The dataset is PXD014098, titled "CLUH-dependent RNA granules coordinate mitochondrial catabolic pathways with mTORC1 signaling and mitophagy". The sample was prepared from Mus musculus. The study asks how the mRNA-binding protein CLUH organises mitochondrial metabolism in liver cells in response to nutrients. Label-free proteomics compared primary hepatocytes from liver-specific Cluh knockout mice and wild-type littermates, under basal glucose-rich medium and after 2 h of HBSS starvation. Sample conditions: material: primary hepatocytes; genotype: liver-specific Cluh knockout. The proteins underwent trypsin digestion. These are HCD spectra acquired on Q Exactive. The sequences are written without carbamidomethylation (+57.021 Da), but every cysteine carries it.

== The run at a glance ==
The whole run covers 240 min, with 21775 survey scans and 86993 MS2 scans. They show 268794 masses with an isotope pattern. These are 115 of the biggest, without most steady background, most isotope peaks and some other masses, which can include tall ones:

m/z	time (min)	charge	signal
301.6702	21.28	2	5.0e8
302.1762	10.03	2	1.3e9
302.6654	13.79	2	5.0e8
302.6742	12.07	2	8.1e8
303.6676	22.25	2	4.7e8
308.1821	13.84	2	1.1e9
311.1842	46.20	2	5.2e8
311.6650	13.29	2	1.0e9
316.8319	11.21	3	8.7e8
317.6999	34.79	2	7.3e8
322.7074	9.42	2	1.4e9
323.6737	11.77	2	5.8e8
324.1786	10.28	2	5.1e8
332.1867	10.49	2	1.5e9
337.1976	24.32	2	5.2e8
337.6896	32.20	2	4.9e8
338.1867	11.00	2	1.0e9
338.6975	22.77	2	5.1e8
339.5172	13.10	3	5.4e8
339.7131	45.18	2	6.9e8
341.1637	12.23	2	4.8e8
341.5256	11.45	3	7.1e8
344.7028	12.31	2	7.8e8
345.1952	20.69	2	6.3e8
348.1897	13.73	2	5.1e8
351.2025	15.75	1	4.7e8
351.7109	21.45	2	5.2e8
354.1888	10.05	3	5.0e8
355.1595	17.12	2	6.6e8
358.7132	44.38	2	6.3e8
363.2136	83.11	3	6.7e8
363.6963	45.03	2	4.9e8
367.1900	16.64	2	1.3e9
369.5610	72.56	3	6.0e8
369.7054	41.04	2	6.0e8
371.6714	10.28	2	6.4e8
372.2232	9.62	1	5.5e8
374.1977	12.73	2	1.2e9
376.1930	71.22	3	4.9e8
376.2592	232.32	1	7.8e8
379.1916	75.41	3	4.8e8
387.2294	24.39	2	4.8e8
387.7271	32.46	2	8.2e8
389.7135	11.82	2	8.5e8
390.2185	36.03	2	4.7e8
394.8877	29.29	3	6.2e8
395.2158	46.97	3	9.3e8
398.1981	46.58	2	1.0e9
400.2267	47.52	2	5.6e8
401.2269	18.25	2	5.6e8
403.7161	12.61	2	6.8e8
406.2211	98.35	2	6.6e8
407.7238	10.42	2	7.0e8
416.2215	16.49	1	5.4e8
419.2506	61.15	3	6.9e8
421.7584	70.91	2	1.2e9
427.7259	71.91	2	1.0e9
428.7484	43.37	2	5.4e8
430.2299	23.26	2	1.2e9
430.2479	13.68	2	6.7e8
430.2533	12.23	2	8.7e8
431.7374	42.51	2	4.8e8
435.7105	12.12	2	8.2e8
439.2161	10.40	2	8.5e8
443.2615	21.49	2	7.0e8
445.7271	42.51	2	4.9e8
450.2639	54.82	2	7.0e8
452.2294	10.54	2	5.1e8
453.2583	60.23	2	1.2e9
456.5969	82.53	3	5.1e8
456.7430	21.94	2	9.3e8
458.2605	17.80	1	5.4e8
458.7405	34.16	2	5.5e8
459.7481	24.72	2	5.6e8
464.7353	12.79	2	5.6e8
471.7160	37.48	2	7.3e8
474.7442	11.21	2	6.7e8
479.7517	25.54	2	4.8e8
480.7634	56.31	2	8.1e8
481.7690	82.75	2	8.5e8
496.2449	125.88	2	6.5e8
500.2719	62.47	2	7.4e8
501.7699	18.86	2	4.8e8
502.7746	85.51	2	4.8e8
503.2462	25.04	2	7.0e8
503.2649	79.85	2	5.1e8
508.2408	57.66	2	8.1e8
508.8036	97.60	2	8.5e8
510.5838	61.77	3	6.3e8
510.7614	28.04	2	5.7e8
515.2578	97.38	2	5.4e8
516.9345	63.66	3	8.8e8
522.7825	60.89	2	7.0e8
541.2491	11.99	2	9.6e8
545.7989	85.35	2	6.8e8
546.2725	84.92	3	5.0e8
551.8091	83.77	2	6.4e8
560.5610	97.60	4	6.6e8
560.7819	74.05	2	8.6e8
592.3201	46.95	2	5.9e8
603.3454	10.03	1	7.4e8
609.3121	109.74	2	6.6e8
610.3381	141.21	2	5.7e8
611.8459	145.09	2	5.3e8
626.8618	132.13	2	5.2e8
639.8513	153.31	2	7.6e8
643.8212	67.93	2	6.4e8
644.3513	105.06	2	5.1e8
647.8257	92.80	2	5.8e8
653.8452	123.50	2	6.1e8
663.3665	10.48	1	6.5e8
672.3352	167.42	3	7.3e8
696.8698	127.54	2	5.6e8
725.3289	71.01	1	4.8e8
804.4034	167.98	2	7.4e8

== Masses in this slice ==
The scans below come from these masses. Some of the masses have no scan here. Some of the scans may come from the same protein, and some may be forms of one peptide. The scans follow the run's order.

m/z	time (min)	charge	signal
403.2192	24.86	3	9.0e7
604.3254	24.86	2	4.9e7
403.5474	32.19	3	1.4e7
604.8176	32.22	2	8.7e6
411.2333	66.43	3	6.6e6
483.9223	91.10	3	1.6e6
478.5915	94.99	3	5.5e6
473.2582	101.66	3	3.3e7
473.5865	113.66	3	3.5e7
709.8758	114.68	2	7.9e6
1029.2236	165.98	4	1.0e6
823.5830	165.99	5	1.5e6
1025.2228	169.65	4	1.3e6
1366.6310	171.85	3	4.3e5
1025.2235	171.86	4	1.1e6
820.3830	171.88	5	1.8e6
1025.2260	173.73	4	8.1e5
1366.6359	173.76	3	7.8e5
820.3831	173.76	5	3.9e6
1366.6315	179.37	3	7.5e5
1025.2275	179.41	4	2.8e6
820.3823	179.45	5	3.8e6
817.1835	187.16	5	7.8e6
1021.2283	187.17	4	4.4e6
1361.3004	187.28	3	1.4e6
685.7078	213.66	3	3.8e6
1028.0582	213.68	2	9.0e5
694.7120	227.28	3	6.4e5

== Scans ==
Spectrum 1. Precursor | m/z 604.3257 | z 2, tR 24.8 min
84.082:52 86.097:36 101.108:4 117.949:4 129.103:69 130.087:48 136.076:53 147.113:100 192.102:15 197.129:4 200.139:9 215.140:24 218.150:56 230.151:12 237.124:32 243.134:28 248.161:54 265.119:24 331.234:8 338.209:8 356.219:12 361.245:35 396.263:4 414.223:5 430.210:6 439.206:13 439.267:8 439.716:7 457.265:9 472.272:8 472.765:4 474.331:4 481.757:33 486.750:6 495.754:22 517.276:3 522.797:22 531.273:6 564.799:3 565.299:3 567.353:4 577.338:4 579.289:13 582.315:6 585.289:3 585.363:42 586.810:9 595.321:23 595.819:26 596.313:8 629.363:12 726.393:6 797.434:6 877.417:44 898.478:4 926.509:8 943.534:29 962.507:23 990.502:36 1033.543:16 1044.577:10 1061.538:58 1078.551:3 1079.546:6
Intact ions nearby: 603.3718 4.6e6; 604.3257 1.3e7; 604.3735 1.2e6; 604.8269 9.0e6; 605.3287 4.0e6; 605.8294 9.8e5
Identified fragments:
y1 147.113
y1-H2O 129.103
b10 1061.538
y2 218.150
Imm-Y 136.076
Imm-K-NH3 84.082
y1-NH3 130.087
b8 877.417
Imm-L/I 86.097
b9 990.502
a2 237.124
y9 943.534
precursor-NH3(2+) 595.819
b2 265.119
a9 962.507
precursor-H2O(2+) 595.321
b9(2+) 495.754
y10(2+) 522.797
a10 1033.543
b5 579.289
y6 629.363
y10 1044.577
y2-H2O 200.139
y9(2+) 472.272
y9-NH3 926.509
y3 331.234
b8-H2O(2+) 430.210
b10(2+) 531.273
b9-H2O(2+) 486.750
Imm-K 101.108
Proposed sequence: YTGTRPSNLAK
Match confidence: 99%
Could also be: -
Protein: UDP-glucuronosyltransferase 1A1 (Ugt1a1, Q63886) (or a close relative)

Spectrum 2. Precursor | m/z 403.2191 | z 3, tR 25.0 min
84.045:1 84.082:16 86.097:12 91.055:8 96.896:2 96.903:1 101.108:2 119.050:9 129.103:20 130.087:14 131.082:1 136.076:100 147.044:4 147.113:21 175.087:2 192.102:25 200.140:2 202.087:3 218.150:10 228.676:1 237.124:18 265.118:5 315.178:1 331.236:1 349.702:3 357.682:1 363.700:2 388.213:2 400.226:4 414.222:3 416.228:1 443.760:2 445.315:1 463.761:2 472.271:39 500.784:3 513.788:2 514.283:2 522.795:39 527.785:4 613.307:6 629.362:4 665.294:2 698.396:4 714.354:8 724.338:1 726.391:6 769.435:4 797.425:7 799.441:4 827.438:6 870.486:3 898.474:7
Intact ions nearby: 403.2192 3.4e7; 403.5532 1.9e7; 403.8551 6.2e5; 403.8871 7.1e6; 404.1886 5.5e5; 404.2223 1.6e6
The same neutral mass as scan 1, in a different charge state and at about the same time. Shared peaks include that scan's b2, y1, y2, y3, y6, y9(2+) and y10(2+).
Identified fragments:
Imm-Y 136.076
y9(2+) 472.271
y10(2+) 522.795
y1 147.113
y1-H2O 129.103
a2 237.124
Imm-K-NH3 84.082
y1-NH3 130.087
Imm-L/I 86.097
y2 218.150
b2 265.118
y6 629.362
y2-H2O 200.140
y10-NH3(2+) 514.283
y9-NH3(2+) 463.761
y8(2+) 443.760
y10-H2O(2+) 513.788
Imm-K 101.108
internal GTR 315.178
internal TGTR 416.228
y3 331.236
Proposed sequence: YTGTRPSNLAK
Match confidence: 99%
Could also be: -
Protein: UDP-glucuronosyltransferase 1A1 (Ugt1a1, Q63886) (or a close relative)

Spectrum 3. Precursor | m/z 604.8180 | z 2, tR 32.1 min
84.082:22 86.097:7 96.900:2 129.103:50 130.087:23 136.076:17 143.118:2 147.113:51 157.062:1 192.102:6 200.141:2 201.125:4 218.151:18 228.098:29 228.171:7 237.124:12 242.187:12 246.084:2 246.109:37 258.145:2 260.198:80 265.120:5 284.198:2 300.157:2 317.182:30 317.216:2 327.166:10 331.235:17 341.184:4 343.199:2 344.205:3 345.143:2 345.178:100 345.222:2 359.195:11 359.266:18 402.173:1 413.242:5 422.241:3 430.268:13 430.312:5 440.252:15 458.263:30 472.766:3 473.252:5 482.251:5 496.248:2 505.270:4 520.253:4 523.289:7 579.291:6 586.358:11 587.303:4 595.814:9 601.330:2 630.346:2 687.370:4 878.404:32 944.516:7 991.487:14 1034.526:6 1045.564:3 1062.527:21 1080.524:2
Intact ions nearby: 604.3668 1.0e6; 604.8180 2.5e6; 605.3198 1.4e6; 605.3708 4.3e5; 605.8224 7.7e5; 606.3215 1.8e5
Compared with scan 1, this peptide measures about 0.98 Da heavier. The peaks in common include scan 1's b2, b5, y1, y2 and y3. Shifted by that mass, divided by the ion's charge: scan 1's b8 to 878.404, b9 to 991.487, b9(2+) to 496.248, b10 to 1062.527, y6 to 630.346.
Identified fragments:
y1 147.113
y1-H2O 129.103
b8 878.404
y1-NH3 130.087
Imm-K-NH3 84.082
b10 1062.527
y2 218.151
y3 331.235
Imm-Y 136.076
b9 991.487
a2 237.124
precursor-H2O(2+) 595.814
y10(2+) 523.289
Imm-L/I 86.097
y9 944.516
a10 1034.526
b5 579.291
b2 265.120
y2-NH3 201.125
y9(2+) 472.766
y10 1045.564
y2-H2O 200.141
y6 630.346
internal N(deam)LA 300.157
y5-H2O(2+) 258.145
b9(2+) 496.248
Proposed sequence: YTGTRPSN(deam)LAK
Match confidence: 95%
Could also be: -
Protein: UDP-glucuronosyltransferase 1A1 (Ugt1a1, Q63886) (or a close relative)

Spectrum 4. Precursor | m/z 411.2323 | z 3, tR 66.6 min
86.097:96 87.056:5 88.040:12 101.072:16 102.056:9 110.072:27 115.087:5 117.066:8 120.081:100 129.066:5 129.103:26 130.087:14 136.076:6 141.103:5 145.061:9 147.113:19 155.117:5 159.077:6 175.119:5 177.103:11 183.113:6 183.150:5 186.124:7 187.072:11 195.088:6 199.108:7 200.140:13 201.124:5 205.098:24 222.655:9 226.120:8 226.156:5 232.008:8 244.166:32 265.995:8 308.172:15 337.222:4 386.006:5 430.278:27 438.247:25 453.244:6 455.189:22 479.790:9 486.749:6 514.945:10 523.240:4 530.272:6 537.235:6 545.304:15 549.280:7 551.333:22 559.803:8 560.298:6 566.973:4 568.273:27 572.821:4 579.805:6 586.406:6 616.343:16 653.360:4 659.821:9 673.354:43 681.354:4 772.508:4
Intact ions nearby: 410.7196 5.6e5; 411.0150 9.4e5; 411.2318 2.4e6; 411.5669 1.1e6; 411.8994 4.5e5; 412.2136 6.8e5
Identified fragments:
Imm-L/I 86.097
y2 244.166
Imm-H 110.072
b5 568.273
y1-H2O 129.103
y4 438.247
internal PQND 455.189
y5 551.333
y1 147.113
Imm-Q 101.072
precursor(2+) 616.343
internal LGH 308.172
y1-NH3 130.087
Imm-D 88.040
y10(2+) 559.803
b4 453.244
y2-H2O 226.156
Imm-N 87.056
a2 183.150
a6 653.360
b6 681.354
Proposed sequence: LPQNDLLGHPK
Match confidence: 50%
Could also be: IPQNDLLGHPK 50%
Protein: UDP-glucuronosyltransferase 1A1 (Ugt1a1, Q63886) (or a close relative)

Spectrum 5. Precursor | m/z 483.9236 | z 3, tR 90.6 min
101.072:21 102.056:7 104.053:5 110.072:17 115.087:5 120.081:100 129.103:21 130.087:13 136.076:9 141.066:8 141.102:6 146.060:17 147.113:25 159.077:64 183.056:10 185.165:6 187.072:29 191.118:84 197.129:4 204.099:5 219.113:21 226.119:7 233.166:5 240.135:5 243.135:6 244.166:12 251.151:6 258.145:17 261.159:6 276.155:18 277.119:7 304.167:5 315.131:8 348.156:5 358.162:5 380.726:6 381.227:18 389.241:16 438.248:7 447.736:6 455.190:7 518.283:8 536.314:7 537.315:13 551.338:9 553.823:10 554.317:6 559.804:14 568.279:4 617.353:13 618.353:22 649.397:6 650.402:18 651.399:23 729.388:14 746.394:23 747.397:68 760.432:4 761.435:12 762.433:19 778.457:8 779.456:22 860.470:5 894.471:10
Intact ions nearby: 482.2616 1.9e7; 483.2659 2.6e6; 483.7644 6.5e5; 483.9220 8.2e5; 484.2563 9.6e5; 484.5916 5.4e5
Identified fragments:
y3(2+) 191.118
y1 147.113
y7 779.456
y1-H2O 129.103
Imm-Q 101.072
y7-NH3 762.433
y3 381.227
Imm-H 110.072
y10(2+) 559.804
y1-NH3 130.087
y2 244.166
y7-H2O 761.435
y5 551.338
internal PQND 455.190
y4 438.248
a2 304.167
internal PQNDL 568.279
Proposed sequence: W(diox)LPQNDLLGHPK
Match confidence: 45%
Could also be: W(diox)IPQNDLLGHPK 45%
Protein: UDP-glucuronosyltransferase 1A1 (Ugt1a1, Q63886) (or a close relative)

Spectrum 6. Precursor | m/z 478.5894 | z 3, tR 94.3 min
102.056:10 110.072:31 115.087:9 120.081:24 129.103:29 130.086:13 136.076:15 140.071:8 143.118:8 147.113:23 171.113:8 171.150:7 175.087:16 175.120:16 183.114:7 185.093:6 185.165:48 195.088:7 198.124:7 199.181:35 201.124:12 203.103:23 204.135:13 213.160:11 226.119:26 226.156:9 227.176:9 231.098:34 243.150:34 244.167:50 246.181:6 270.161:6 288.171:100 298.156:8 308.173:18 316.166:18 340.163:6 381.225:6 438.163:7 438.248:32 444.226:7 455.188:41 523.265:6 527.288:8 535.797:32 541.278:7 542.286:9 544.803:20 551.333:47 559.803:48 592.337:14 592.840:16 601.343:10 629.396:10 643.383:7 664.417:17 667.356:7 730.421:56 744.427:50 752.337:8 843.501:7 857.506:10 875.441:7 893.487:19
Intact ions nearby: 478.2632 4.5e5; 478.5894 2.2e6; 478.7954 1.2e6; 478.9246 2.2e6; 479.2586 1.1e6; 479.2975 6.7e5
Identified fragments:
a2 288.171
y2 244.167
y10(2+) 559.803
y5 551.333
internal PQND 455.188
y4 438.248
Imm-H 110.072
y1-H2O 129.103
y1 147.113
y8 893.487
internal LGH 308.173
b2 316.166
y6 664.417
a1 175.087
y1-NH3 130.086
y2-H2O 226.156
b6-H2O 752.337
b2-H2O 298.156
b4 541.278
internal PQN 340.163
b4-H2O 523.265
y3 381.225
Proposed sequence: W(ox)LPQNDLLGHPK
Match confidence: 35%
Could also be: W(ox)IPQNDLLGHPK 35%; another sequence or form 30%
Protein: UDP-glucuronosyltransferase 1A1 (Ugt1a1, Q63886) (or a close relative), if the peptide is right

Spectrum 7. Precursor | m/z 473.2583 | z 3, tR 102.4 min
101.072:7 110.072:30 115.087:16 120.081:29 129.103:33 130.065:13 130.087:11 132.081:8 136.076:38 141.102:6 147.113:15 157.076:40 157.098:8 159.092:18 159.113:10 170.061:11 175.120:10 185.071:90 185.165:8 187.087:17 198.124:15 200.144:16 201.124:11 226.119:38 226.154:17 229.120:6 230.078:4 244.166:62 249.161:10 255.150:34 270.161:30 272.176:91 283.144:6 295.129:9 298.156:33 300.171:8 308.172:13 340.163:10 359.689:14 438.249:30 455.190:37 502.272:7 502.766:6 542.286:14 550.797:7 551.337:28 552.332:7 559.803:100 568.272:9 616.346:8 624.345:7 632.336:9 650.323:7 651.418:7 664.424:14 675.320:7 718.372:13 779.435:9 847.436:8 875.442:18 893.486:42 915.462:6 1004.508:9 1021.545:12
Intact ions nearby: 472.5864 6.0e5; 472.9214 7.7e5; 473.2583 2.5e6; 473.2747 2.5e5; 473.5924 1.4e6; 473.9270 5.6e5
Identified fragments:
y10(2+) 559.803
a2 272.176
y2 244.166
y8 893.486
internal PQ 226.119
internal PQND 455.190
y1-H2O 129.103
Imm-H 110.072
y4 438.249
Imm-W 159.092
y2-H2O 226.154
internal PQ-CO 198.124
y1 147.113
internal LGH 308.172
y9 1021.545
y1-NH3 130.087
internal DL-CO 201.124
internal PQN 340.163
internal PQNDL 568.272
y7 779.435
b2 300.171
y11(2+) 616.346
y9-H2O(2+) 502.272
Imm-Q 101.072
y10-H2O(2+) 550.797
y9-NH3(2+) 502.766
internal DL 229.120
internal ND 230.078
Proposed sequence: WLPQNDLLGHPK
Match confidence: 50%
Could also be: WIPQNDLLGHPK 50%
Protein: UDP-glucuronosyltransferase 1A1 (Ugt1a1, Q63886) (or a close relative)

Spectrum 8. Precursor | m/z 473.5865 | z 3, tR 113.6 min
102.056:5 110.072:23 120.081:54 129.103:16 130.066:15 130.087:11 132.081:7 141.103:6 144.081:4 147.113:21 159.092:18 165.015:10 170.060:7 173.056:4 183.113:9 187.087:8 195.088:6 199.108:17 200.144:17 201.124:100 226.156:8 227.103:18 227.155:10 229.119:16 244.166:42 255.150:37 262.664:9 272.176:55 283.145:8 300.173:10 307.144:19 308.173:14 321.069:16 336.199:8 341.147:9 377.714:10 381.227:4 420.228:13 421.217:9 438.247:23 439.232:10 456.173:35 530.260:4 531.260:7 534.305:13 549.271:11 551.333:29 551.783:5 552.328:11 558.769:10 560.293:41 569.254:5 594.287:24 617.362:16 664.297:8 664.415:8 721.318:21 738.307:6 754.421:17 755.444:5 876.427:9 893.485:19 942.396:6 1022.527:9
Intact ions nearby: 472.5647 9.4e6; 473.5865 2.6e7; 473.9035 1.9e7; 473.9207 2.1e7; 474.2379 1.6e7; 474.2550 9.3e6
Identified fragments:
a2 272.176
y2 244.166
y10(2+) 560.293
internal PQ(deam)ND 456.173
y5 551.333
y4 438.247
Imm-H 110.072
y1 147.113
y8 893.485
Imm-W 159.092
y1-H2O 129.103
internal LGH 308.173
y5-NH3 534.305
y1-NH3 130.087
b2 300.173
y9 1022.527
internal PQ(deam)N 341.147
y4-NH3 421.217
y6 664.415
y2-H2O 226.156
b6-NH3 738.307
internal PQ(deam)NDL 569.254
y10-NH3(2+) 551.783
y3 381.227
Proposed sequence: WLPQ(deam)NDLLGHPK
Match confidence: 50%
Could also be: WIPQ(deam)NDLLGHPK 50%
Protein: UDP-glucuronosyltransferase 1A1 (Ugt1a1, Q63886) (or a close relative)

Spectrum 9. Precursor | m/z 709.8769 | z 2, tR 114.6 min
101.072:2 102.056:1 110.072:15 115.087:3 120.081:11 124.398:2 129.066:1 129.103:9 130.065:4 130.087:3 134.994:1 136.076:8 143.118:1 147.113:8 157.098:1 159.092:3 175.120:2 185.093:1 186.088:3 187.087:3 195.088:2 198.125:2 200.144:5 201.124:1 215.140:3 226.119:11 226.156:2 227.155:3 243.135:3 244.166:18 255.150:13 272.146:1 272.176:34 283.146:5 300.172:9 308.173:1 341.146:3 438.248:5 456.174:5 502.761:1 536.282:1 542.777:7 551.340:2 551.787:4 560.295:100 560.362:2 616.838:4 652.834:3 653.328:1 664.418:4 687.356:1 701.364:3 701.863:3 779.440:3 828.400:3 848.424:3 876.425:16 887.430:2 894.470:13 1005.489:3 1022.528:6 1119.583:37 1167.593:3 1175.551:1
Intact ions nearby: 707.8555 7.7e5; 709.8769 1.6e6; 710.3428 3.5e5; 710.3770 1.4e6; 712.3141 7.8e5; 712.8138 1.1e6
Identified fragments:
y10(2+) 560.295
y10 1119.583
a2 272.176
y2 244.166
Imm-H 110.072
y8 894.470
internal PQ 226.119
y1-H2O 129.103
b2 300.172
y1 147.113
y9 1022.528
y4 438.248
internal PQN(deam)D 456.174
y6 664.418
y11(2+) 616.838
y10-NH3(2+) 551.787
Imm-W 159.092
y1-NH3 130.087
y7 779.440
internal PQN(deam) 341.146
precursor-NH3(2+) 13C 701.863
precursor-NH3(2+) 701.364
internal PQ-CO 198.125
y2-H2O 226.156
internal GH 195.088
Imm-Q 101.072
y9-H2O(2+) 502.761
internal LGH 308.173
Proposed sequence: WLPQN(deam)DLLGHPK
Match confidence: 50%
Could also be: WIPQN(deam)DLLGHPK 50%
Protein: UDP-glucuronosyltransferase 1A1 (Ugt1a1, Q63886) (or a close relative)

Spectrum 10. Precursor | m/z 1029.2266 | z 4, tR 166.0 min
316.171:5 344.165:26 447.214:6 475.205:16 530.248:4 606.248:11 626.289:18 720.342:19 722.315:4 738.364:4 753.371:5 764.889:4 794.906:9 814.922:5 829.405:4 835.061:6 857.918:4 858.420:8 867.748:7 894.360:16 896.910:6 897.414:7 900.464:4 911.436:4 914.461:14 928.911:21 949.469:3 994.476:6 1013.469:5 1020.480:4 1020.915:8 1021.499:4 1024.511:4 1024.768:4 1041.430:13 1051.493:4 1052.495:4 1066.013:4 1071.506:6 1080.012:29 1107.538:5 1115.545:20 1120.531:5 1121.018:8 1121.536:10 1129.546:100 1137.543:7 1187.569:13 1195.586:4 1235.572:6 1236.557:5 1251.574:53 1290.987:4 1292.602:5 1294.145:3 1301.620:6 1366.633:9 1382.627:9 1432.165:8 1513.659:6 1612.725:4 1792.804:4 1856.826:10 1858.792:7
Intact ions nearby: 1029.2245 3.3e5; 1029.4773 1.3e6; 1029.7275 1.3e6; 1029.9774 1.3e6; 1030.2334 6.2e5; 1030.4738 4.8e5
Identified fragments:
b21(2+) 1129.546
y11 1251.574
b20(2+) 1080.012
internal VPM(ox) 344.165
y16(2+) 928.911
b20(3+) 720.342
y11(2+) 626.289
internal PM(ox)VM 475.205
y8 894.360
b17(2+) 914.461
y11-CH4SO 1187.569
y9 1041.430
internal PM(ox)VMM 606.248
y16 1856.826
y12 1382.627
b25(2+) 1366.633
b16(2+) 13C 858.420
b21-NH3(2+) 1121.018
b26(2+) 1432.165
y16-CH4SO(2+) 13C 897.414
b24(3+) 867.748
b12-NH3 1235.572
y13 1513.659
b18(2+) 994.476
b20-NH3(2+) 1071.506
y16-CH4SO(2+) 896.910
y4 447.214
b21-H2O(2+) 1120.531
b21(3+) 753.371
b24-NH3(2+) 1292.602
b16(2+) 857.918
y6 722.315
y16-CH4SO 1792.804
b25(3+) 911.436
b11 1195.586
y14 1612.725
b15(2+) 829.405
b19(2+) 1051.493
b14(2+) 764.889
Proposed sequence: TRAFITHSGSHGIYEGICNGVPM(ox)VMMPLFGDQM(ox)DNAK
Match confidence: 85%
Could also be: another sequence or form 15%
Protein: UDP-glucuronosyltransferase 1A1 (Ugt1a1, Q63886) (or a close relative)

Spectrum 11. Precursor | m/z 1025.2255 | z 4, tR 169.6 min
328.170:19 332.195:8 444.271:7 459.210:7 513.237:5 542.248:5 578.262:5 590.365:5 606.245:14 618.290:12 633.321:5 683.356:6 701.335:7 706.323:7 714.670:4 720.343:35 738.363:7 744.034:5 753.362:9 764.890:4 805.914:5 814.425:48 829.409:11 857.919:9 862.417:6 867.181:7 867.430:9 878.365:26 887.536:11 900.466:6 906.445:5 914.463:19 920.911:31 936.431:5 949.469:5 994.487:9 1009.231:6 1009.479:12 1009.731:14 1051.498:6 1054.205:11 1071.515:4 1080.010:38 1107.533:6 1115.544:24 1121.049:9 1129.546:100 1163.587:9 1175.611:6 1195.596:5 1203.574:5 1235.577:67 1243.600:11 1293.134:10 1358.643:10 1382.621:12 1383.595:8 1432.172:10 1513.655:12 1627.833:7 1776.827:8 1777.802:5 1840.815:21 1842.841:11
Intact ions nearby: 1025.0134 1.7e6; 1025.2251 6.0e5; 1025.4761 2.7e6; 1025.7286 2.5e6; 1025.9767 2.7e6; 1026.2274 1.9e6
Compared with scan 10, the neutral mass is about 16.00 Da lighter. Shared peaks include scan 10's b19(2+), b20(2+), b20(3+), b21(2+), b21(3+), b26(2+), y12 and y13. Moved by the same mass, divided by the ion's charge: that scan's b24(3+) to 862.417, b25(2+) to 1358.643, y6 to 706.323, y8 to 878.365, y11 to 1235.577.
Identified fragments:
b21(2+) 1129.546
y11 1235.577
b20(2+) 1080.010
b20(3+) 720.343
y16(2+) 920.911
y8 878.365
y16 1840.815
b17(2+) 914.463
internal VPM 328.170
precursor-CH4SO(4+) 13C2 1009.731
internal PMVMM(ox) 606.245
precursor-CH4SO(4+) 13C 1009.479
y11(2+) 618.290
y13 1513.655
y12 1382.621
b23(2+) 1243.600
b15(2+) 829.409
b26(2+) 1432.172
b24(2+) 1293.134
b25(2+) 1358.643
b16(2+) 857.919
b21(3+) 753.362
b18(2+) 994.487
y16-CH4SO 1776.827
y3 332.195
internal PMVM 459.210
y6 706.323
b19(3+) 701.335
b19(2+) 1051.498
b24(3+) 862.417
b13(2+) 683.356
precursor-CH4SO(4+) 1009.231
b11 1195.596
y5 578.262
b14(2+) 764.890
Proposed sequence: TRAFITHSGSHGIYEGICNGVPMVMM(ox)PLFGDQMDNAK
Match confidence: 95%
Could also be: -
Protein: UDP-glucuronosyltransferase 1A1 (Ugt1a1, Q63886) (or a close relative)

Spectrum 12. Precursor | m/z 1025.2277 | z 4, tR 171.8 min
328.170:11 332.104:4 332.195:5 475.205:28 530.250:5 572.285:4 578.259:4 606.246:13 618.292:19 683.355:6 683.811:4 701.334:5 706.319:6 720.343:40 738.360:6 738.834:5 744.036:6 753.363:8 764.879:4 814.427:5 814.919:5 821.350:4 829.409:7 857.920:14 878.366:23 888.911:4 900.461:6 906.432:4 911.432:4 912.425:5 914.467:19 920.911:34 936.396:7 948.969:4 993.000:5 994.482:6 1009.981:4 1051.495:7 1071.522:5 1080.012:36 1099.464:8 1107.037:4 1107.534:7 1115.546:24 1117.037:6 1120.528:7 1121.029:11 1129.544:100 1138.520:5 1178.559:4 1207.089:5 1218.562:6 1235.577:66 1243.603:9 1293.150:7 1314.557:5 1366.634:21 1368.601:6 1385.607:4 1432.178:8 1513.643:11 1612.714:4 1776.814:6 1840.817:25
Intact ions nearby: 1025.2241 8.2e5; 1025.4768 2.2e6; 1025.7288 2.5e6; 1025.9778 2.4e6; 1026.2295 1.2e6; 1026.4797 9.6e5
The same precursor as scan 11, but 2 min later. A modification may sit on another residue here, which would move the fragments between the two sites. Shared peaks include that scan's y5, y6, y8, y11, y11(2+), y13, y16 and y16(2+).
Identified fragments:
b21(2+) 1129.544
y11 1235.577
b20(3+) 720.343
b20(2+) 1080.012
y16(2+) 920.911
internal PMVM(ox) 475.205
y16 1840.817
y8 878.366
y12 1366.634
y11(2+) 618.292
b16(2+) 857.920
internal PMVM(ox)M 606.246
internal VPM 328.170
b21-NH3(2+) 1121.029
y13 1513.643
b23(2+) 1243.603
b26(2+) 1432.178
b21(3+) 753.363
b15(2+) 829.409
b19(2+) 1051.495
y10-H2O 1120.528
b13(2+) 683.355
b18(2+) 994.482
y11-NH3 1218.562
y6 706.319
y16-CH4SO 1776.814
y10 1138.520
b19(3+) 701.334
y3 332.195
y16-CH4SO(2+) 888.911
b11-NH3 1178.559
y5 578.259
b25(3+) 911.432
y12(2+) 683.811
b14(2+) 764.879
internal CNG 332.104
y14 1612.714
b16(3+) 572.285
y7 821.350
Proposed sequence: TRAFITHSGSHGIYEGICNGVPMVM(ox)MPLFGDQMDNAK
Match confidence: 90%
Could also be: -
Protein: UDP-glucuronosyltransferase 1A1 (Ugt1a1, Q63886) (or a close relative)

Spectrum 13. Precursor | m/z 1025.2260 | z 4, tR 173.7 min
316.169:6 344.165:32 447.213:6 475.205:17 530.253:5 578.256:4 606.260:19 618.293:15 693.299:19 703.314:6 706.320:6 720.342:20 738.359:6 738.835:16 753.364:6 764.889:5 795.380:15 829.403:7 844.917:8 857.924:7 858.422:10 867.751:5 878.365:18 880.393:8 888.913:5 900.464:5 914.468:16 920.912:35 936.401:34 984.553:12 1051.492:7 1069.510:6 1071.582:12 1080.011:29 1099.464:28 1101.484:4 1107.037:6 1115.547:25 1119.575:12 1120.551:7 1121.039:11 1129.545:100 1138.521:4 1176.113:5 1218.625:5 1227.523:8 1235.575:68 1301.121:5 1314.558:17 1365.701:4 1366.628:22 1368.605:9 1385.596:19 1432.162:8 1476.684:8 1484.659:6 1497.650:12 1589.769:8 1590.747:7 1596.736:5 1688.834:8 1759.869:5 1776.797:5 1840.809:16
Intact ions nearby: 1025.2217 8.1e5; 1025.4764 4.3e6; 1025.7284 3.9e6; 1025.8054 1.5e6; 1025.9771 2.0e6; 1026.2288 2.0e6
Same precursor as scan 11, but 4 min later. A modification may sit on another residue here, which would move the fragments between the two sites. The peaks in common include scan 11's b26(2+), y5, y6, y8, y11, y11(2+), y16 and y16(2+).
Identified fragments:
b21(2+) 1129.545
y11 1235.575
y16(2+) 920.912
internal VPM(ox) 344.165
b20(2+) 1080.011
y12 1366.628
b20(3+) 720.342
y8 878.365
internal PM(ox)VM 475.205
y16 1840.809
y11(2+) 618.293
y13 1497.650
b21-NH3(2+) 1121.039
b16(2+) 13C 858.422
b26(2+) 1432.162
b21-H2O(2+) 1120.551
b16(2+) 857.924
b15(2+) 829.403
b19(2+) 1051.492
y6 706.320
y4 447.213
b21(3+) 753.364
y14 1596.736
b14(2+) 764.889
y16-CH4SO(2+) 888.913
b24(3+) 867.751
b24(2+) 1301.121
y5 578.256
y10 1138.521
b13 1365.701
Proposed sequence: TRAFITHSGSHGIYEGICNGVPM(ox)VMMPLFGDQMDNAK
Match confidence: 90%
Could also be: -
Protein: UDP-glucuronosyltransferase 1A1 (Ugt1a1, Q63886) (or a close relative)

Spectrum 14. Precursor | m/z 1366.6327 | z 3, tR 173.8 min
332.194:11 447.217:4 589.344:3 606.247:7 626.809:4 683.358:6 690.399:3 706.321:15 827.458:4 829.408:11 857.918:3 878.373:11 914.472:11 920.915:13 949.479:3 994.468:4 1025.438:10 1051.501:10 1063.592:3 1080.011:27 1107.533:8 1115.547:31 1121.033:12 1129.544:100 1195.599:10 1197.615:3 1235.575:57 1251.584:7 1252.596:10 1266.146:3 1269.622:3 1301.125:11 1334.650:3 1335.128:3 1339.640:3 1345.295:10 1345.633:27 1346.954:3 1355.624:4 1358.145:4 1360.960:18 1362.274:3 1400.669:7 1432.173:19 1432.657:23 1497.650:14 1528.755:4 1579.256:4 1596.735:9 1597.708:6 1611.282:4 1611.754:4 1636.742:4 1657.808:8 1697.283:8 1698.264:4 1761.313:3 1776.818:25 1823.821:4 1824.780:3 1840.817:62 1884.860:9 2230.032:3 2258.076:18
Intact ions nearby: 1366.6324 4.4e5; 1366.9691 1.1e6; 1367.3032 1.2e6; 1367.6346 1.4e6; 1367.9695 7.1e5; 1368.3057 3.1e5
The same neutral mass as scan 13, in a different charge state and at about the same time. Recurring here: that scan's y4, y6, y8, y11, y13, y14, y16 and y16(2+).
Identified fragments:
b21(2+) 1129.544
y16 1840.817
y11 1235.575
precursor-CH4SO(3+) 13C 1345.633
b20(2+) 1080.011
y16-CH4SO 1776.818
b26(2+) 1432.173
precursor-NH3(3+) 1360.960
b21 2258.076
y6 706.321
y13 1497.650
y16(2+) 920.915
b21-NH3(2+) 1121.033
y8 878.373
b15(2+) 829.408
b24(2+) 1301.125
b8 914.472
y3 332.194
y9 1025.438
b12 1252.596
b11 1195.599
b19(2+) 1051.501
precursor-CH4SO(3+) 1345.295
y14 1596.735
b15 1657.808
b23(2+) 1251.584
internal PM(ox)VMM 606.247
b13(2+) 683.358
b18(2+) 994.468
y4 447.217
b25-NH3(2+) 1358.145
b14 1528.755
b7 827.458
b12(2+) 626.809
b6 690.399
b5 589.344
b16(2+) 857.918
Proposed sequence: TRAFITHSGSHGIYEGICNGVPM(ox)VMMPLFGDQMDNAK
Match confidence: 99%
Could also be: -
Protein: UDP-glucuronosyltransferase 1A1 (Ugt1a1, Q63886) (or a close relative)

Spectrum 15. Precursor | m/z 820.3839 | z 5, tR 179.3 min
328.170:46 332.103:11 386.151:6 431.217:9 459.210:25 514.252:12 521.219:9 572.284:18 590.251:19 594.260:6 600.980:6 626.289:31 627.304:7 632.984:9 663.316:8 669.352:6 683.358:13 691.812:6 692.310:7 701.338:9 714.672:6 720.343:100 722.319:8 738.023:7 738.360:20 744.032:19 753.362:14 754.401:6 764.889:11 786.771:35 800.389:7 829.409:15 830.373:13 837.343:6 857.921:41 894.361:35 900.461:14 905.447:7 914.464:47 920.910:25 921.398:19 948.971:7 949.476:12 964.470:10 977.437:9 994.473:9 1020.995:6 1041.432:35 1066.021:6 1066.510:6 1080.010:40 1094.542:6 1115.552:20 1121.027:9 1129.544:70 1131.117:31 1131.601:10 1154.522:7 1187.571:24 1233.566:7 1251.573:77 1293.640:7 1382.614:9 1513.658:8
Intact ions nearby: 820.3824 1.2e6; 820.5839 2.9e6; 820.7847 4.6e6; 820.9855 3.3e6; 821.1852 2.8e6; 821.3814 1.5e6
Same neutral mass as scan 12, at another charge, but 7 min later. A modification may sit on another residue here, which would move the fragments between the two sites. The peaks in common include scan 12's b18(2+), b19(3+), b20(2+), b20(3+), b21(2+), b21(3+), y13 and y16(2+).
Identified fragments:
b20(3+) 720.343
y11 1251.573
b21(2+) 1129.544
b17(2+) 914.464
internal VPM 328.170
b16(2+) 857.921
b20(2+) 1080.010
y9 1041.432
y8 894.361
y11(2+) 626.289
internal PMVM 459.210
y16(2+) 920.910
y11-CH4SO 1187.571
internal PMVMM 590.251
b16(3+) 572.284
b15(2+) 829.409
b21(3+) 753.362
b13(2+) 683.358
b14(2+) 764.889
internal CNG 332.103
y9(2+) 521.219
y9-CH4SO 977.437
b18(2+) 994.473
b21-NH3(2+) 1121.027
b19(3+) 701.338
y12 1382.614
y6 722.319
b18(3+) 663.316
y13 1513.658
y11-H2O 1233.566
y10 1154.522
y12(2+) 13C 692.310
y5 594.260
y12(2+) 691.812
y7 837.343
Proposed sequence: TRAFITHSGSHGIYEGICNGVPMVMMPLFGDQM(ox)DNAK
Match confidence: 99%
Could also be: -
Protein: UDP-glucuronosyltransferase 1A1 (Ugt1a1, Q63886) (or a close relative)

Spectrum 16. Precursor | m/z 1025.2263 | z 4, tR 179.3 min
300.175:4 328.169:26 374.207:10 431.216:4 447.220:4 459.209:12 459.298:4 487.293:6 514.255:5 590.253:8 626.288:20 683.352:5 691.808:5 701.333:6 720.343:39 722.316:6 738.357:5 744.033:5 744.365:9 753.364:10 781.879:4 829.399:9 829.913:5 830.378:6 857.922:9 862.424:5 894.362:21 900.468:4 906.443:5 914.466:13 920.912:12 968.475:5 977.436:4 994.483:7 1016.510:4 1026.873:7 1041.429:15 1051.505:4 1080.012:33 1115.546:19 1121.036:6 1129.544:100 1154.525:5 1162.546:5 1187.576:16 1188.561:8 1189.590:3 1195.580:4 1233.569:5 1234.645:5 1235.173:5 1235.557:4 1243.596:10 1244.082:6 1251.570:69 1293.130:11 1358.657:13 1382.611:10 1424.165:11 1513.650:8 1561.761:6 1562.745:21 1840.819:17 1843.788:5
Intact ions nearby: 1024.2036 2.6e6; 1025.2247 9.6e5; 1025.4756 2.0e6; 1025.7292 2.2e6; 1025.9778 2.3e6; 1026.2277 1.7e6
The same neutral mass as scan 14, in a different charge state, but 6 min later. A modification may sit on another residue here, which would move the fragments between the two sites. The peaks in common include that scan's b16(2+), b18(2+), b19(2+), b20(2+), b21(2+), y4, y16 and y16(2+).
Identified fragments:
b21(2+) 1129.544
y11 1251.570
b20(3+) 720.343
b20(2+) 1080.012
internal VPM 328.169
y8 894.362
y11(2+) 626.288
y16 1840.819
y11-CH4SO 1187.576
y9 1041.429
b25(2+) 1358.657
internal PMVM 459.209
y16(2+) 920.912
b26(2+) 1424.165
b24(2+) 1293.130
b21(3+) 753.364
y12 1382.611
b23(2+) 1243.596
b15(2+) 829.399
b16(2+) 857.922
y13 1513.650
internal PMVMM 590.253
b18(2+) 994.483
b21-NH3(2+) 1121.036
y6 722.316
b19(3+) 701.333
y10 1154.525
y11-H2O 1233.569
b13(2+) 683.352
b24(3+) 862.424
y12(2+) 691.808
b19(2+) 1051.505
y9-CH4SO 977.436
y4 447.220
Proposed sequence: TRAFITHSGSHGIYEGICNGVPMVMMPLFGDQM(ox)DNAK
Match confidence: 99%
Could also be: -
Protein: UDP-glucuronosyltransferase 1A1 (Ugt1a1, Q63886) (or a close relative)

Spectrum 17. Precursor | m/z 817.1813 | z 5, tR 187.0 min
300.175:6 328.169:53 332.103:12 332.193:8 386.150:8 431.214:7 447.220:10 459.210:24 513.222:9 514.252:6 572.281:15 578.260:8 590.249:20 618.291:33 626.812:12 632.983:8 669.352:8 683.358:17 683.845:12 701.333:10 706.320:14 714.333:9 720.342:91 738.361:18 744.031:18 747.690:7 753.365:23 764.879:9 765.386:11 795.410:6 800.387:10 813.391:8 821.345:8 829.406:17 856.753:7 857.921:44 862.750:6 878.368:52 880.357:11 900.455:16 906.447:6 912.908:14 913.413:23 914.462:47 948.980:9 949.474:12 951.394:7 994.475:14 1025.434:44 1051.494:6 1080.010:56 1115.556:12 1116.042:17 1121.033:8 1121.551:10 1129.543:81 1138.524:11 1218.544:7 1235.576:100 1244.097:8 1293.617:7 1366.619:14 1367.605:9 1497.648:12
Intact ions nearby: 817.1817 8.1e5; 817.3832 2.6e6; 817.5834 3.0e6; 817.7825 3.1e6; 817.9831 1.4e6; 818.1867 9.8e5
Against scan 11, the neutral mass is about 16.00 Da lighter. Shared peaks include scan 11's b21(2+), b21(3+), y3, y5, y6, y8, y11 and y11(2+). Shifted by that mass, divided by the ion's charge: scan 11's y12 to 1366.619, y13 to 1497.648, y16(2+) to 912.908.
Identified fragments:
y11 1235.576
b20(3+) 720.342
b21(2+) 1129.543
b20(2+) 1080.010
internal VPM 328.169
y8 878.368
b17(2+) 914.462
b16(2+) 857.921
y9 1025.434
y11(2+) 618.291
internal PMVM 459.210
b21(3+) 753.365
y16(2+) 13C 913.413
internal PMVMM 590.249
b15(2+) 829.406
b13(2+) 683.358
b16(3+) 572.281
y6 706.320
y16(2+) 912.908
y12 1366.619
b18(2+) 994.475
internal CNG 332.103
y13 1497.648
b12(2+) 626.812
b14(2+) 13C 765.386
y10 1138.524
y4 447.220
b19(3+) 701.333
b14(2+) 764.879
y9(2+) 513.222
b21-NH3(2+) 1121.033
y5 578.260
y7 821.345
y3 332.193
y11-NH3 1218.544
b19(2+) 1051.494
Proposed sequence: TRAFITHSGSHGIYEGICNGVPMVMMPLFGDQMDNAK
Match confidence: 99%
Could also be: -
Protein: UDP-glucuronosyltransferase 1A1 (Ugt1a1, Q63886) (or a close relative)

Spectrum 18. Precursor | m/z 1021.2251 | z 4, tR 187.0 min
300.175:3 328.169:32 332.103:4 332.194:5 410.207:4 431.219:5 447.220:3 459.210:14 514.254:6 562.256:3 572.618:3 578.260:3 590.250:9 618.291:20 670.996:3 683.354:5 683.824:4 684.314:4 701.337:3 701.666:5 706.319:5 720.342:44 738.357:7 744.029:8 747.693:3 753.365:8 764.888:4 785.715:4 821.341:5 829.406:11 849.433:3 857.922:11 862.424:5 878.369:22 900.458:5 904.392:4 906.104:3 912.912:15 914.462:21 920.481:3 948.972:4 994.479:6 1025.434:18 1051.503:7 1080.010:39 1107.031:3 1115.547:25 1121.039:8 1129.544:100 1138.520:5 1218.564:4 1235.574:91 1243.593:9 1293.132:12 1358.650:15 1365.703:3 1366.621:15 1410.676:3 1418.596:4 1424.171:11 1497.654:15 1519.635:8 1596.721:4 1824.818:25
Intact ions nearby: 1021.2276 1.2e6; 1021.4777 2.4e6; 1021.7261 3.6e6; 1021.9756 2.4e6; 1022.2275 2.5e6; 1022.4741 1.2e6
The same neutral mass as scan 17, in a different charge state and at about the same time. The peaks in common include that scan's y8, y9, y10, y11, y11(2+), y12, y13 and y16(2+).
Identified fragments:
b21(2+) 1129.544
y11 1235.574
b20(3+) 720.342
b20(2+) 1080.010
internal VPM 328.169
y16 1824.818
y8 878.369
b17(2+) 914.462
y11(2+) 618.291
y9 1025.434
y13 1497.654
y12 1366.621
y16(2+) 912.912
b25(2+) 1358.650
internal PMVM 459.210
b24(2+) 1293.132
b15(2+) 829.406
b26(2+) 1424.171
b16(2+) 857.922
internal PMVMM 590.250
b23(2+) 1243.593
b21(3+) 753.365
b21-NH3(2+) 1121.039
b19(2+) 1051.503
b18(2+) 994.479
b13(2+) 683.354
y6 706.319
b24(3+) 862.424
y10 1138.520
b19(3+) 13C 701.666
y7 821.341
y3 332.194
internal CNG 332.103
b22(3+) 785.715
b14(2+) 764.888
y14 1596.721
y16-NH3(2+) 904.392
b25(3+) 906.104
b13 1365.703
y4 447.220
b19(3+) 701.337
y5 578.260
Proposed sequence: TRAFITHSGSHGIYEGICNGVPMVMMPLFGDQMDNAK
Match confidence: 99%
Could also be: -
Protein: UDP-glucuronosyltransferase 1A1 (Ugt1a1, Q63886) (or a close relative)

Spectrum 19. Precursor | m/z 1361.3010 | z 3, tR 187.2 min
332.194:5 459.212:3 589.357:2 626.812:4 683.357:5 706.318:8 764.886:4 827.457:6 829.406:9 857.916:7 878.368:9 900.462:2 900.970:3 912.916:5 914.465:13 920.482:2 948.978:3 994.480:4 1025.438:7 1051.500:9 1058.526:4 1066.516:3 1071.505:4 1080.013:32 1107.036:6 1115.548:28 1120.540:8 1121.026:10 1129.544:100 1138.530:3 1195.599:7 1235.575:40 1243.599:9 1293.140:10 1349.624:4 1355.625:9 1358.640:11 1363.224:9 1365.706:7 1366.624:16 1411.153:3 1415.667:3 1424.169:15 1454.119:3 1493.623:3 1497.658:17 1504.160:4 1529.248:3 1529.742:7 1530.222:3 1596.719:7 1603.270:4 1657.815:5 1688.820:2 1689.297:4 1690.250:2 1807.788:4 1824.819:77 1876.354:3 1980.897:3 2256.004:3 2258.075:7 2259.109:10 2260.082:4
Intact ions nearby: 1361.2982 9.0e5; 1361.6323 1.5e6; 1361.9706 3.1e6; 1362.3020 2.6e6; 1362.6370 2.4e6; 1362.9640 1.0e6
The same neutral mass as scan 18, at another charge and at about the same time. The peaks in common include scan 18's y9, y10, y11, y12, y13, y14, y16 and y16(2+).
Identified fragments:
b21(2+) 1129.544
y16 1824.819
y11 1235.575
b20(2+) 1080.013
y13 1497.658
y12 1366.624
b26(2+) 1424.169
b17(2+) 914.465
b25(2+) 1358.640
b21-NH3(2+) 1121.026
b24(2+) 1293.140
b23(2+) 1243.599
b15(2+) 829.406
precursor-NH3(3+) 1355.625
b19(2+) 1051.500
y8 878.368
y6 706.318
b21-H2O(2+) 1120.540
b21 2258.075
b13 1365.706
b11 1195.599
b28(2+) 13C 1529.742
b16(2+) 857.916
y9 1025.438
y14 1596.719
b7 827.457
y3 332.194
b15 1657.815
b13(2+) 683.357
y16(2+) 912.916
y27-NH3(2+) 1504.160
b10 1058.526
b18(2+) 994.480
y16-NH3 1807.788
b20-NH3(2+) 1071.505
b12(2+) 626.812
b14(2+) 764.886
b25-H2O(2+) 1349.624
y18 1980.897
y25(2+) 1415.667
internal PMVM 459.212
b28(2+) 1529.248
y10 1138.530
b5 589.357
b31(2+) 1688.820
Proposed sequence: TRAFITHSGSHGIYEGICNGVPMVMMPLFGDQMDNAK
Match confidence: 99%
Could also be: -
Protein: UDP-glucuronosyltransferase 1A1 (Ugt1a1, Q63886) (or a close relative)

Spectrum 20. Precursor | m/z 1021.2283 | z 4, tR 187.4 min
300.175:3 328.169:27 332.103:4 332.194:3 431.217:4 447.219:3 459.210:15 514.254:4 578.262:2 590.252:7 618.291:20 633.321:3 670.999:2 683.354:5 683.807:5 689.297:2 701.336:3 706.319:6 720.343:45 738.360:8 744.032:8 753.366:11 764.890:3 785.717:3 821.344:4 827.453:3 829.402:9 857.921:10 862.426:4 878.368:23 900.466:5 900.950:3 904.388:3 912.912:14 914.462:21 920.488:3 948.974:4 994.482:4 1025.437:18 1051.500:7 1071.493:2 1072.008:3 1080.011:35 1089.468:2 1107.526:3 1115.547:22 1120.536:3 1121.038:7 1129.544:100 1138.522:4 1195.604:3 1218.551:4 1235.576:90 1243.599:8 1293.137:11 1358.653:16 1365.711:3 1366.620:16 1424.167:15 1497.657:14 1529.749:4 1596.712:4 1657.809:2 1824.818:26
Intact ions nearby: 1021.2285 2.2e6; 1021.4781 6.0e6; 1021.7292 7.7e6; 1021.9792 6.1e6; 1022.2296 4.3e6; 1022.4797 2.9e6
The same neutral mass as scan 19, in a different charge state and at about the same time. Shared peaks include scan 19's y9, y10, y11, y12, y13, y14, y16 and y16(2+).
Identified fragments:
b21(2+) 1129.544
y11 1235.576
b20(3+) 720.343
b20(2+) 1080.011
internal VPM 328.169
y16 1824.818
y8 878.368
b17(2+) 914.462
y11(2+) 618.291
y9 1025.437
b25(2+) 1358.653
y12 1366.620
internal PMVM 459.210
b26(2+) 1424.167
y16(2+) 912.912
y13 1497.657
b24(2+) 1293.137
b21(3+) 753.366
b16(2+) 857.921
b15(2+) 829.402
b23(2+) 1243.599
internal PMVMM 590.252
b21-NH3(2+) 1121.038
b19(2+) 1051.500
y6 706.319
b13(2+) 683.354
y12(2+) 683.807
y11-NH3 1218.551
y10 1138.522
b18(2+) 994.482
b24(3+) 862.426
y7 821.344
internal CNG 332.103
y14 1596.712
b19(3+) 701.336
b13 1365.711
y4 447.219
b22(3+) 785.717
b14(2+) 764.890
b21-H2O(2+) 1120.536
b7 827.453
b11 1195.604
y3 332.194
b20-NH3(2+) 1071.493
b15 1657.809
y5 578.262
y6-NH3 689.297
Proposed sequence: TRAFITHSGSHGIYEGICNGVPMVMMPLFGDQMDNAK
Match confidence: 99%
Could also be: -
Protein: UDP-glucuronosyltransferase 1A1 (Ugt1a1, Q63886) (or a close relative)

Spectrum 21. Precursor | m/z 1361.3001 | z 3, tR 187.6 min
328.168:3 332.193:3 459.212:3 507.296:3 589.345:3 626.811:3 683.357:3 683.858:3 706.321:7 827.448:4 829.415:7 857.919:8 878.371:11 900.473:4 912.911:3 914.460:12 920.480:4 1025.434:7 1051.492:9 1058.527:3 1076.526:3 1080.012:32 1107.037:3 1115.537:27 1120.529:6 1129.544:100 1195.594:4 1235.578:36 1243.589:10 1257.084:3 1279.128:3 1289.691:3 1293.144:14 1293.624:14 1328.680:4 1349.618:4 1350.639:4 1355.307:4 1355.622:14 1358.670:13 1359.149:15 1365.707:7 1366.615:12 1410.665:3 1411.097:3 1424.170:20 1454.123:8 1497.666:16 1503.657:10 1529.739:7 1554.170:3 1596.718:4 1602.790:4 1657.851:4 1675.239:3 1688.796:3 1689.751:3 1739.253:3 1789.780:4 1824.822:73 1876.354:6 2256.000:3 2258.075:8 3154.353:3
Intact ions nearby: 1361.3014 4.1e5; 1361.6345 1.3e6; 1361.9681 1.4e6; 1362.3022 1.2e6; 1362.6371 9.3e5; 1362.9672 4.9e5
The same precursor as scan 19 and at about the same time. The peaks in common include that scan's y8, y9, y11, y12, y13, y14, y16 and y16(2+).
Identified fragments:
b21(2+) 1129.544
y16 1824.822
y11 1235.578
b20(2+) 1080.012
b26(2+) 1424.170
y13 1497.666
precursor-NH3(3+) 1355.622
b24(2+) 1293.144
b17(2+) 914.460
y12 1366.615
y8 878.371
b23(2+) 1243.589
y27-H2O(2+) 1503.657
b19(2+) 1051.492
b21 2258.075
b16(2+) 857.919
b15(2+) 829.415
y6 706.321
y9 1025.434
b13 1365.707
y10-H2O 1120.529
precursor-H2O(3+) 1355.307
b25-H2O(2+) 1349.618
b11 1195.594
b7 827.448
b29(2+) 1602.790
y14 1596.718
y16(2+) 912.911
internal VPM 328.168
b13(2+) 13C 683.858
b31(2+) 1688.796
b5 589.345
b12(2+) 626.811
b10 1058.527
y3 332.193
internal PMVM 459.212
b13(2+) 683.357
Proposed sequence: TRAFITHSGSHGIYEGICNGVPMVMMPLFGDQMDNAK
Match confidence: 99%
Could also be: -
Protein: UDP-glucuronosyltransferase 1A1 (Ugt1a1, Q63886) (or a close relative)

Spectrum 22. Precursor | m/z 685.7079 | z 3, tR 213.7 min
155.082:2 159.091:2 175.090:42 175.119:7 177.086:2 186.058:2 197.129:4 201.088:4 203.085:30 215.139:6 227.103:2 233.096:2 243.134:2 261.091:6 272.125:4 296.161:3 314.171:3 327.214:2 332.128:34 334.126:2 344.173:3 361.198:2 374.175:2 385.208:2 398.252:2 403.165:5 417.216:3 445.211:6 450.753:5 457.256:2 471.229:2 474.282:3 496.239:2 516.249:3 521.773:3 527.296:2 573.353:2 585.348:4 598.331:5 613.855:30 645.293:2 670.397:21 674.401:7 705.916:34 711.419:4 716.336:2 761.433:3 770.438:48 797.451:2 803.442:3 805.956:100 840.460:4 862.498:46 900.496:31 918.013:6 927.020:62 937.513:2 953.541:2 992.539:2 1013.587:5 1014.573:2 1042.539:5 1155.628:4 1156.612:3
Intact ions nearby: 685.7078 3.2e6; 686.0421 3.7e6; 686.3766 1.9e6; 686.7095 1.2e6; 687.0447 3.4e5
Identified fragments:
y14(2+) 805.956
y16(2+) 927.020
y13(2+) 770.438
y15(2+) 862.498
a2 175.090
y12(2+) 705.916
b3 332.128
y7 900.496
y10(2+) 613.855
b2 203.085
y11(2+) 670.397
y5 674.401
y1 175.119
internal EI-CO 215.139
internal ME 261.091
b4 445.211
y16-H2O(2+) 918.013
y7(2+) 450.753
y8 1013.587
b10 1042.539
b11 1155.628
internal AEA 272.125
y9(2+) 585.348
internal AE 201.088
y6 803.442
y13-H2O(2+) 761.433
b10(2+) 521.773
y3 474.282
internal EIA-H2O 296.161
b5 516.249
a4 417.216
y2-NH3 344.173
internal EIA 314.171
internal IAEA 385.208
y4 573.353
internal MEI 374.175
internal EI 243.134
b7 716.336
Imm-W 159.091
internal LGR 327.214
y14-NH3(2+) 797.451
internal PQ(deam) 227.103
internal ALGR 398.252
y2 361.198
y17(2+) 992.539
y3-NH3 457.256
b6 645.293
internal ME-CO 233.096
Proposed sequence: AMEIAEALGRIPQ(deam)TVLWR
Match confidence: 99%
Could also be: -
Protein: UDP-glucuronosyltransferase 1A1 (Ugt1a1, Q63886) (or a close relative)

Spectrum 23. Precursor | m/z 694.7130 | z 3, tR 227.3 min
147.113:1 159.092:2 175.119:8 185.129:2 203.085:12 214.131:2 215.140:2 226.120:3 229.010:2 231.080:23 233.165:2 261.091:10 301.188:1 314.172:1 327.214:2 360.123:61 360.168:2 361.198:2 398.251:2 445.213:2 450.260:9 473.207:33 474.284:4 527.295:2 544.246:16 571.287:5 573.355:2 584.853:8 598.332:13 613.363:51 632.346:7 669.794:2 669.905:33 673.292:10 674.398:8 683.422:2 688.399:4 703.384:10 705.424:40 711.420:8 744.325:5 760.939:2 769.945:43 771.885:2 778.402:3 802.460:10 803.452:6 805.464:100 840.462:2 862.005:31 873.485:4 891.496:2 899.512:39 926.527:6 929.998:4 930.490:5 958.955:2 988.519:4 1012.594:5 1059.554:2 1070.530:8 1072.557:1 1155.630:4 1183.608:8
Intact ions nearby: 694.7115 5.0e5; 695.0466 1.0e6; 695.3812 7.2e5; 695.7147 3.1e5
Relative to scan 22, the neutral mass is about 27.02 Da heavier. Recurring here: scan 22's y1, y2, y3, y4 and y5.
Identified fragments:
y14(2+) 805.464
b3 360.123
y10(2+) 613.363
y13(2+) 769.945
y12(2+) 705.424
y7 899.512
b4 473.207
y11(2+) 669.905
y15(2+) 862.005
b2 231.080
b5 544.246
a2 203.085
internal ME 261.091
y6 802.460
b6 673.292
y7(2+) 450.260
y1 175.119
b11 1183.608
b10 1070.530
y9(2+) 584.853
y5 674.398
y16(2+) 926.527
y8 1012.594
b7 744.325
y3 474.284
a11 1155.630
internal PQ 226.120
y13-H2O(2+) 760.939
internal IA 185.129
internal ALGR 398.251
a4 445.213
y2 361.198
internal GR 214.131
y4 573.355
internal LGR 327.214
Imm-W 159.092
internal EIA 314.172
Proposed sequence: (fo)-AMEIAEALGRIPQTVLWR
Match confidence: 90%
Could also be: -
Protein: UDP-glucuronosyltransferase 1A1 (Ugt1a1, Q63886) (or a close relative)

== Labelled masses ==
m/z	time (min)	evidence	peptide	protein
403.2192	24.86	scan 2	YTGTRPSNLAK	Ugt1a1 (or a close relative)
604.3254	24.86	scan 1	YTGTRPSNLAK	Ugt1a1 (or a close relative)
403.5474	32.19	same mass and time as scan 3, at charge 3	YTGTRPSN(deam)LAK	Ugt1a1 (or a close relative)
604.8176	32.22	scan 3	YTGTRPSN(deam)LAK	Ugt1a1 (or a close relative)
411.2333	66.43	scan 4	LPQNDLLGHPK (I or L uncertain)	Ugt1a1 (or a close relative)
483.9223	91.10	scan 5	W(diox)LPQNDLLGHPK (I or L uncertain)	Ugt1a1 (or a close relative)
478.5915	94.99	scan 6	W(ox)LPQNDLLGHPK (only a guess)	Ugt1a1 (or a close relative), if the peptide is right
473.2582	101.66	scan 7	WLPQNDLLGHPK (I or L uncertain)	Ugt1a1 (or a close relative)
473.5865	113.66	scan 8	WLPQ(deam)NDLLGHPK (I or L uncertain)	Ugt1a1 (or a close relative)
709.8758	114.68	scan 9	WLPQN(deam)DLLGHPK (I or L uncertain)	Ugt1a1 (or a close relative)
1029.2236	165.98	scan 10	TRAFITHSGSHGIYEGICNGVPM(ox)VMMPLFGDQM(ox)DNAK	Ugt1a1 (or a close relative)
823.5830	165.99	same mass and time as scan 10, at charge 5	TRAFITHSGSHGIYEGICNGVPM(ox)VMMPLFGDQM(ox)DNAK	Ugt1a1 (or a close relative)
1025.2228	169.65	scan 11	TRAFITHSGSHGIYEGICNGVPMVMM(ox)PLFGDQMDNAK	Ugt1a1 (or a close relative)
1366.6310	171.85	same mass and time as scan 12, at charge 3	TRAFITHSGSHGIYEGICNGVPMVM(ox)MPLFGDQMDNAK	Ugt1a1 (or a close relative)
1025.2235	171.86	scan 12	TRAFITHSGSHGIYEGICNGVPMVM(ox)MPLFGDQMDNAK	Ugt1a1 (or a close relative)
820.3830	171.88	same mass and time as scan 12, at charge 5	TRAFITHSGSHGIYEGICNGVPMVM(ox)MPLFGDQMDNAK	Ugt1a1 (or a close relative)
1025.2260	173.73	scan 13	TRAFITHSGSHGIYEGICNGVPM(ox)VMMPLFGDQMDNAK	Ugt1a1 (or a close relative)
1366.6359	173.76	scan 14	TRAFITHSGSHGIYEGICNGVPM(ox)VMMPLFGDQMDNAK	Ugt1a1 (or a close relative)
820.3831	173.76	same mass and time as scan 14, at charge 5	TRAFITHSGSHGIYEGICNGVPM(ox)VMMPLFGDQMDNAK	Ugt1a1 (or a close relative)
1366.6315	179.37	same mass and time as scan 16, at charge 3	TRAFITHSGSHGIYEGICNGVPMVMMPLFGDQM(ox)DNAK	Ugt1a1 (or a close relative)
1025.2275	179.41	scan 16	TRAFITHSGSHGIYEGICNGVPMVMMPLFGDQM(ox)DNAK	Ugt1a1 (or a close relative)
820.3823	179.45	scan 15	TRAFITHSGSHGIYEGICNGVPMVMMPLFGDQM(ox)DNAK	Ugt1a1 (or a close relative)
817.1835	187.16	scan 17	TRAFITHSGSHGIYEGICNGVPMVMMPLFGDQMDNAK	Ugt1a1 (or a close relative)
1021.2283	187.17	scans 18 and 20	TRAFITHSGSHGIYEGICNGVPMVMMPLFGDQMDNAK	Ugt1a1 (or a close relative)
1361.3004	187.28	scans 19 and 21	TRAFITHSGSHGIYEGICNGVPMVMMPLFGDQMDNAK	Ugt1a1 (or a close relative)
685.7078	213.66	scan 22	AMEIAEALGRIPQ(deam)TVLWR	Ugt1a1 (or a close relative)
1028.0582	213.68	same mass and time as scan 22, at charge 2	AMEIAEALGRIPQ(deam)TVLWR	Ugt1a1 (or a close relative)
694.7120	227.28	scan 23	(fo)-AMEIAEALGRIPQTVLWR	Ugt1a1 (or a close relative)

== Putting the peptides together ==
- Scans 1, 2, 3, 4, 5, 7, 8, 9, 10, 11, 12, 13, 14, 15, 16, 17, 18, 19, 20, 21, 22 and 23: 5 peptides of UDP-glucuronosyltransferase 1A1 (Ugt1a1, Q63886). These scans cover residues 321-349 and 356-404 of its 535 residues. Each could also come from a close relative. Scan 6 may belong here too.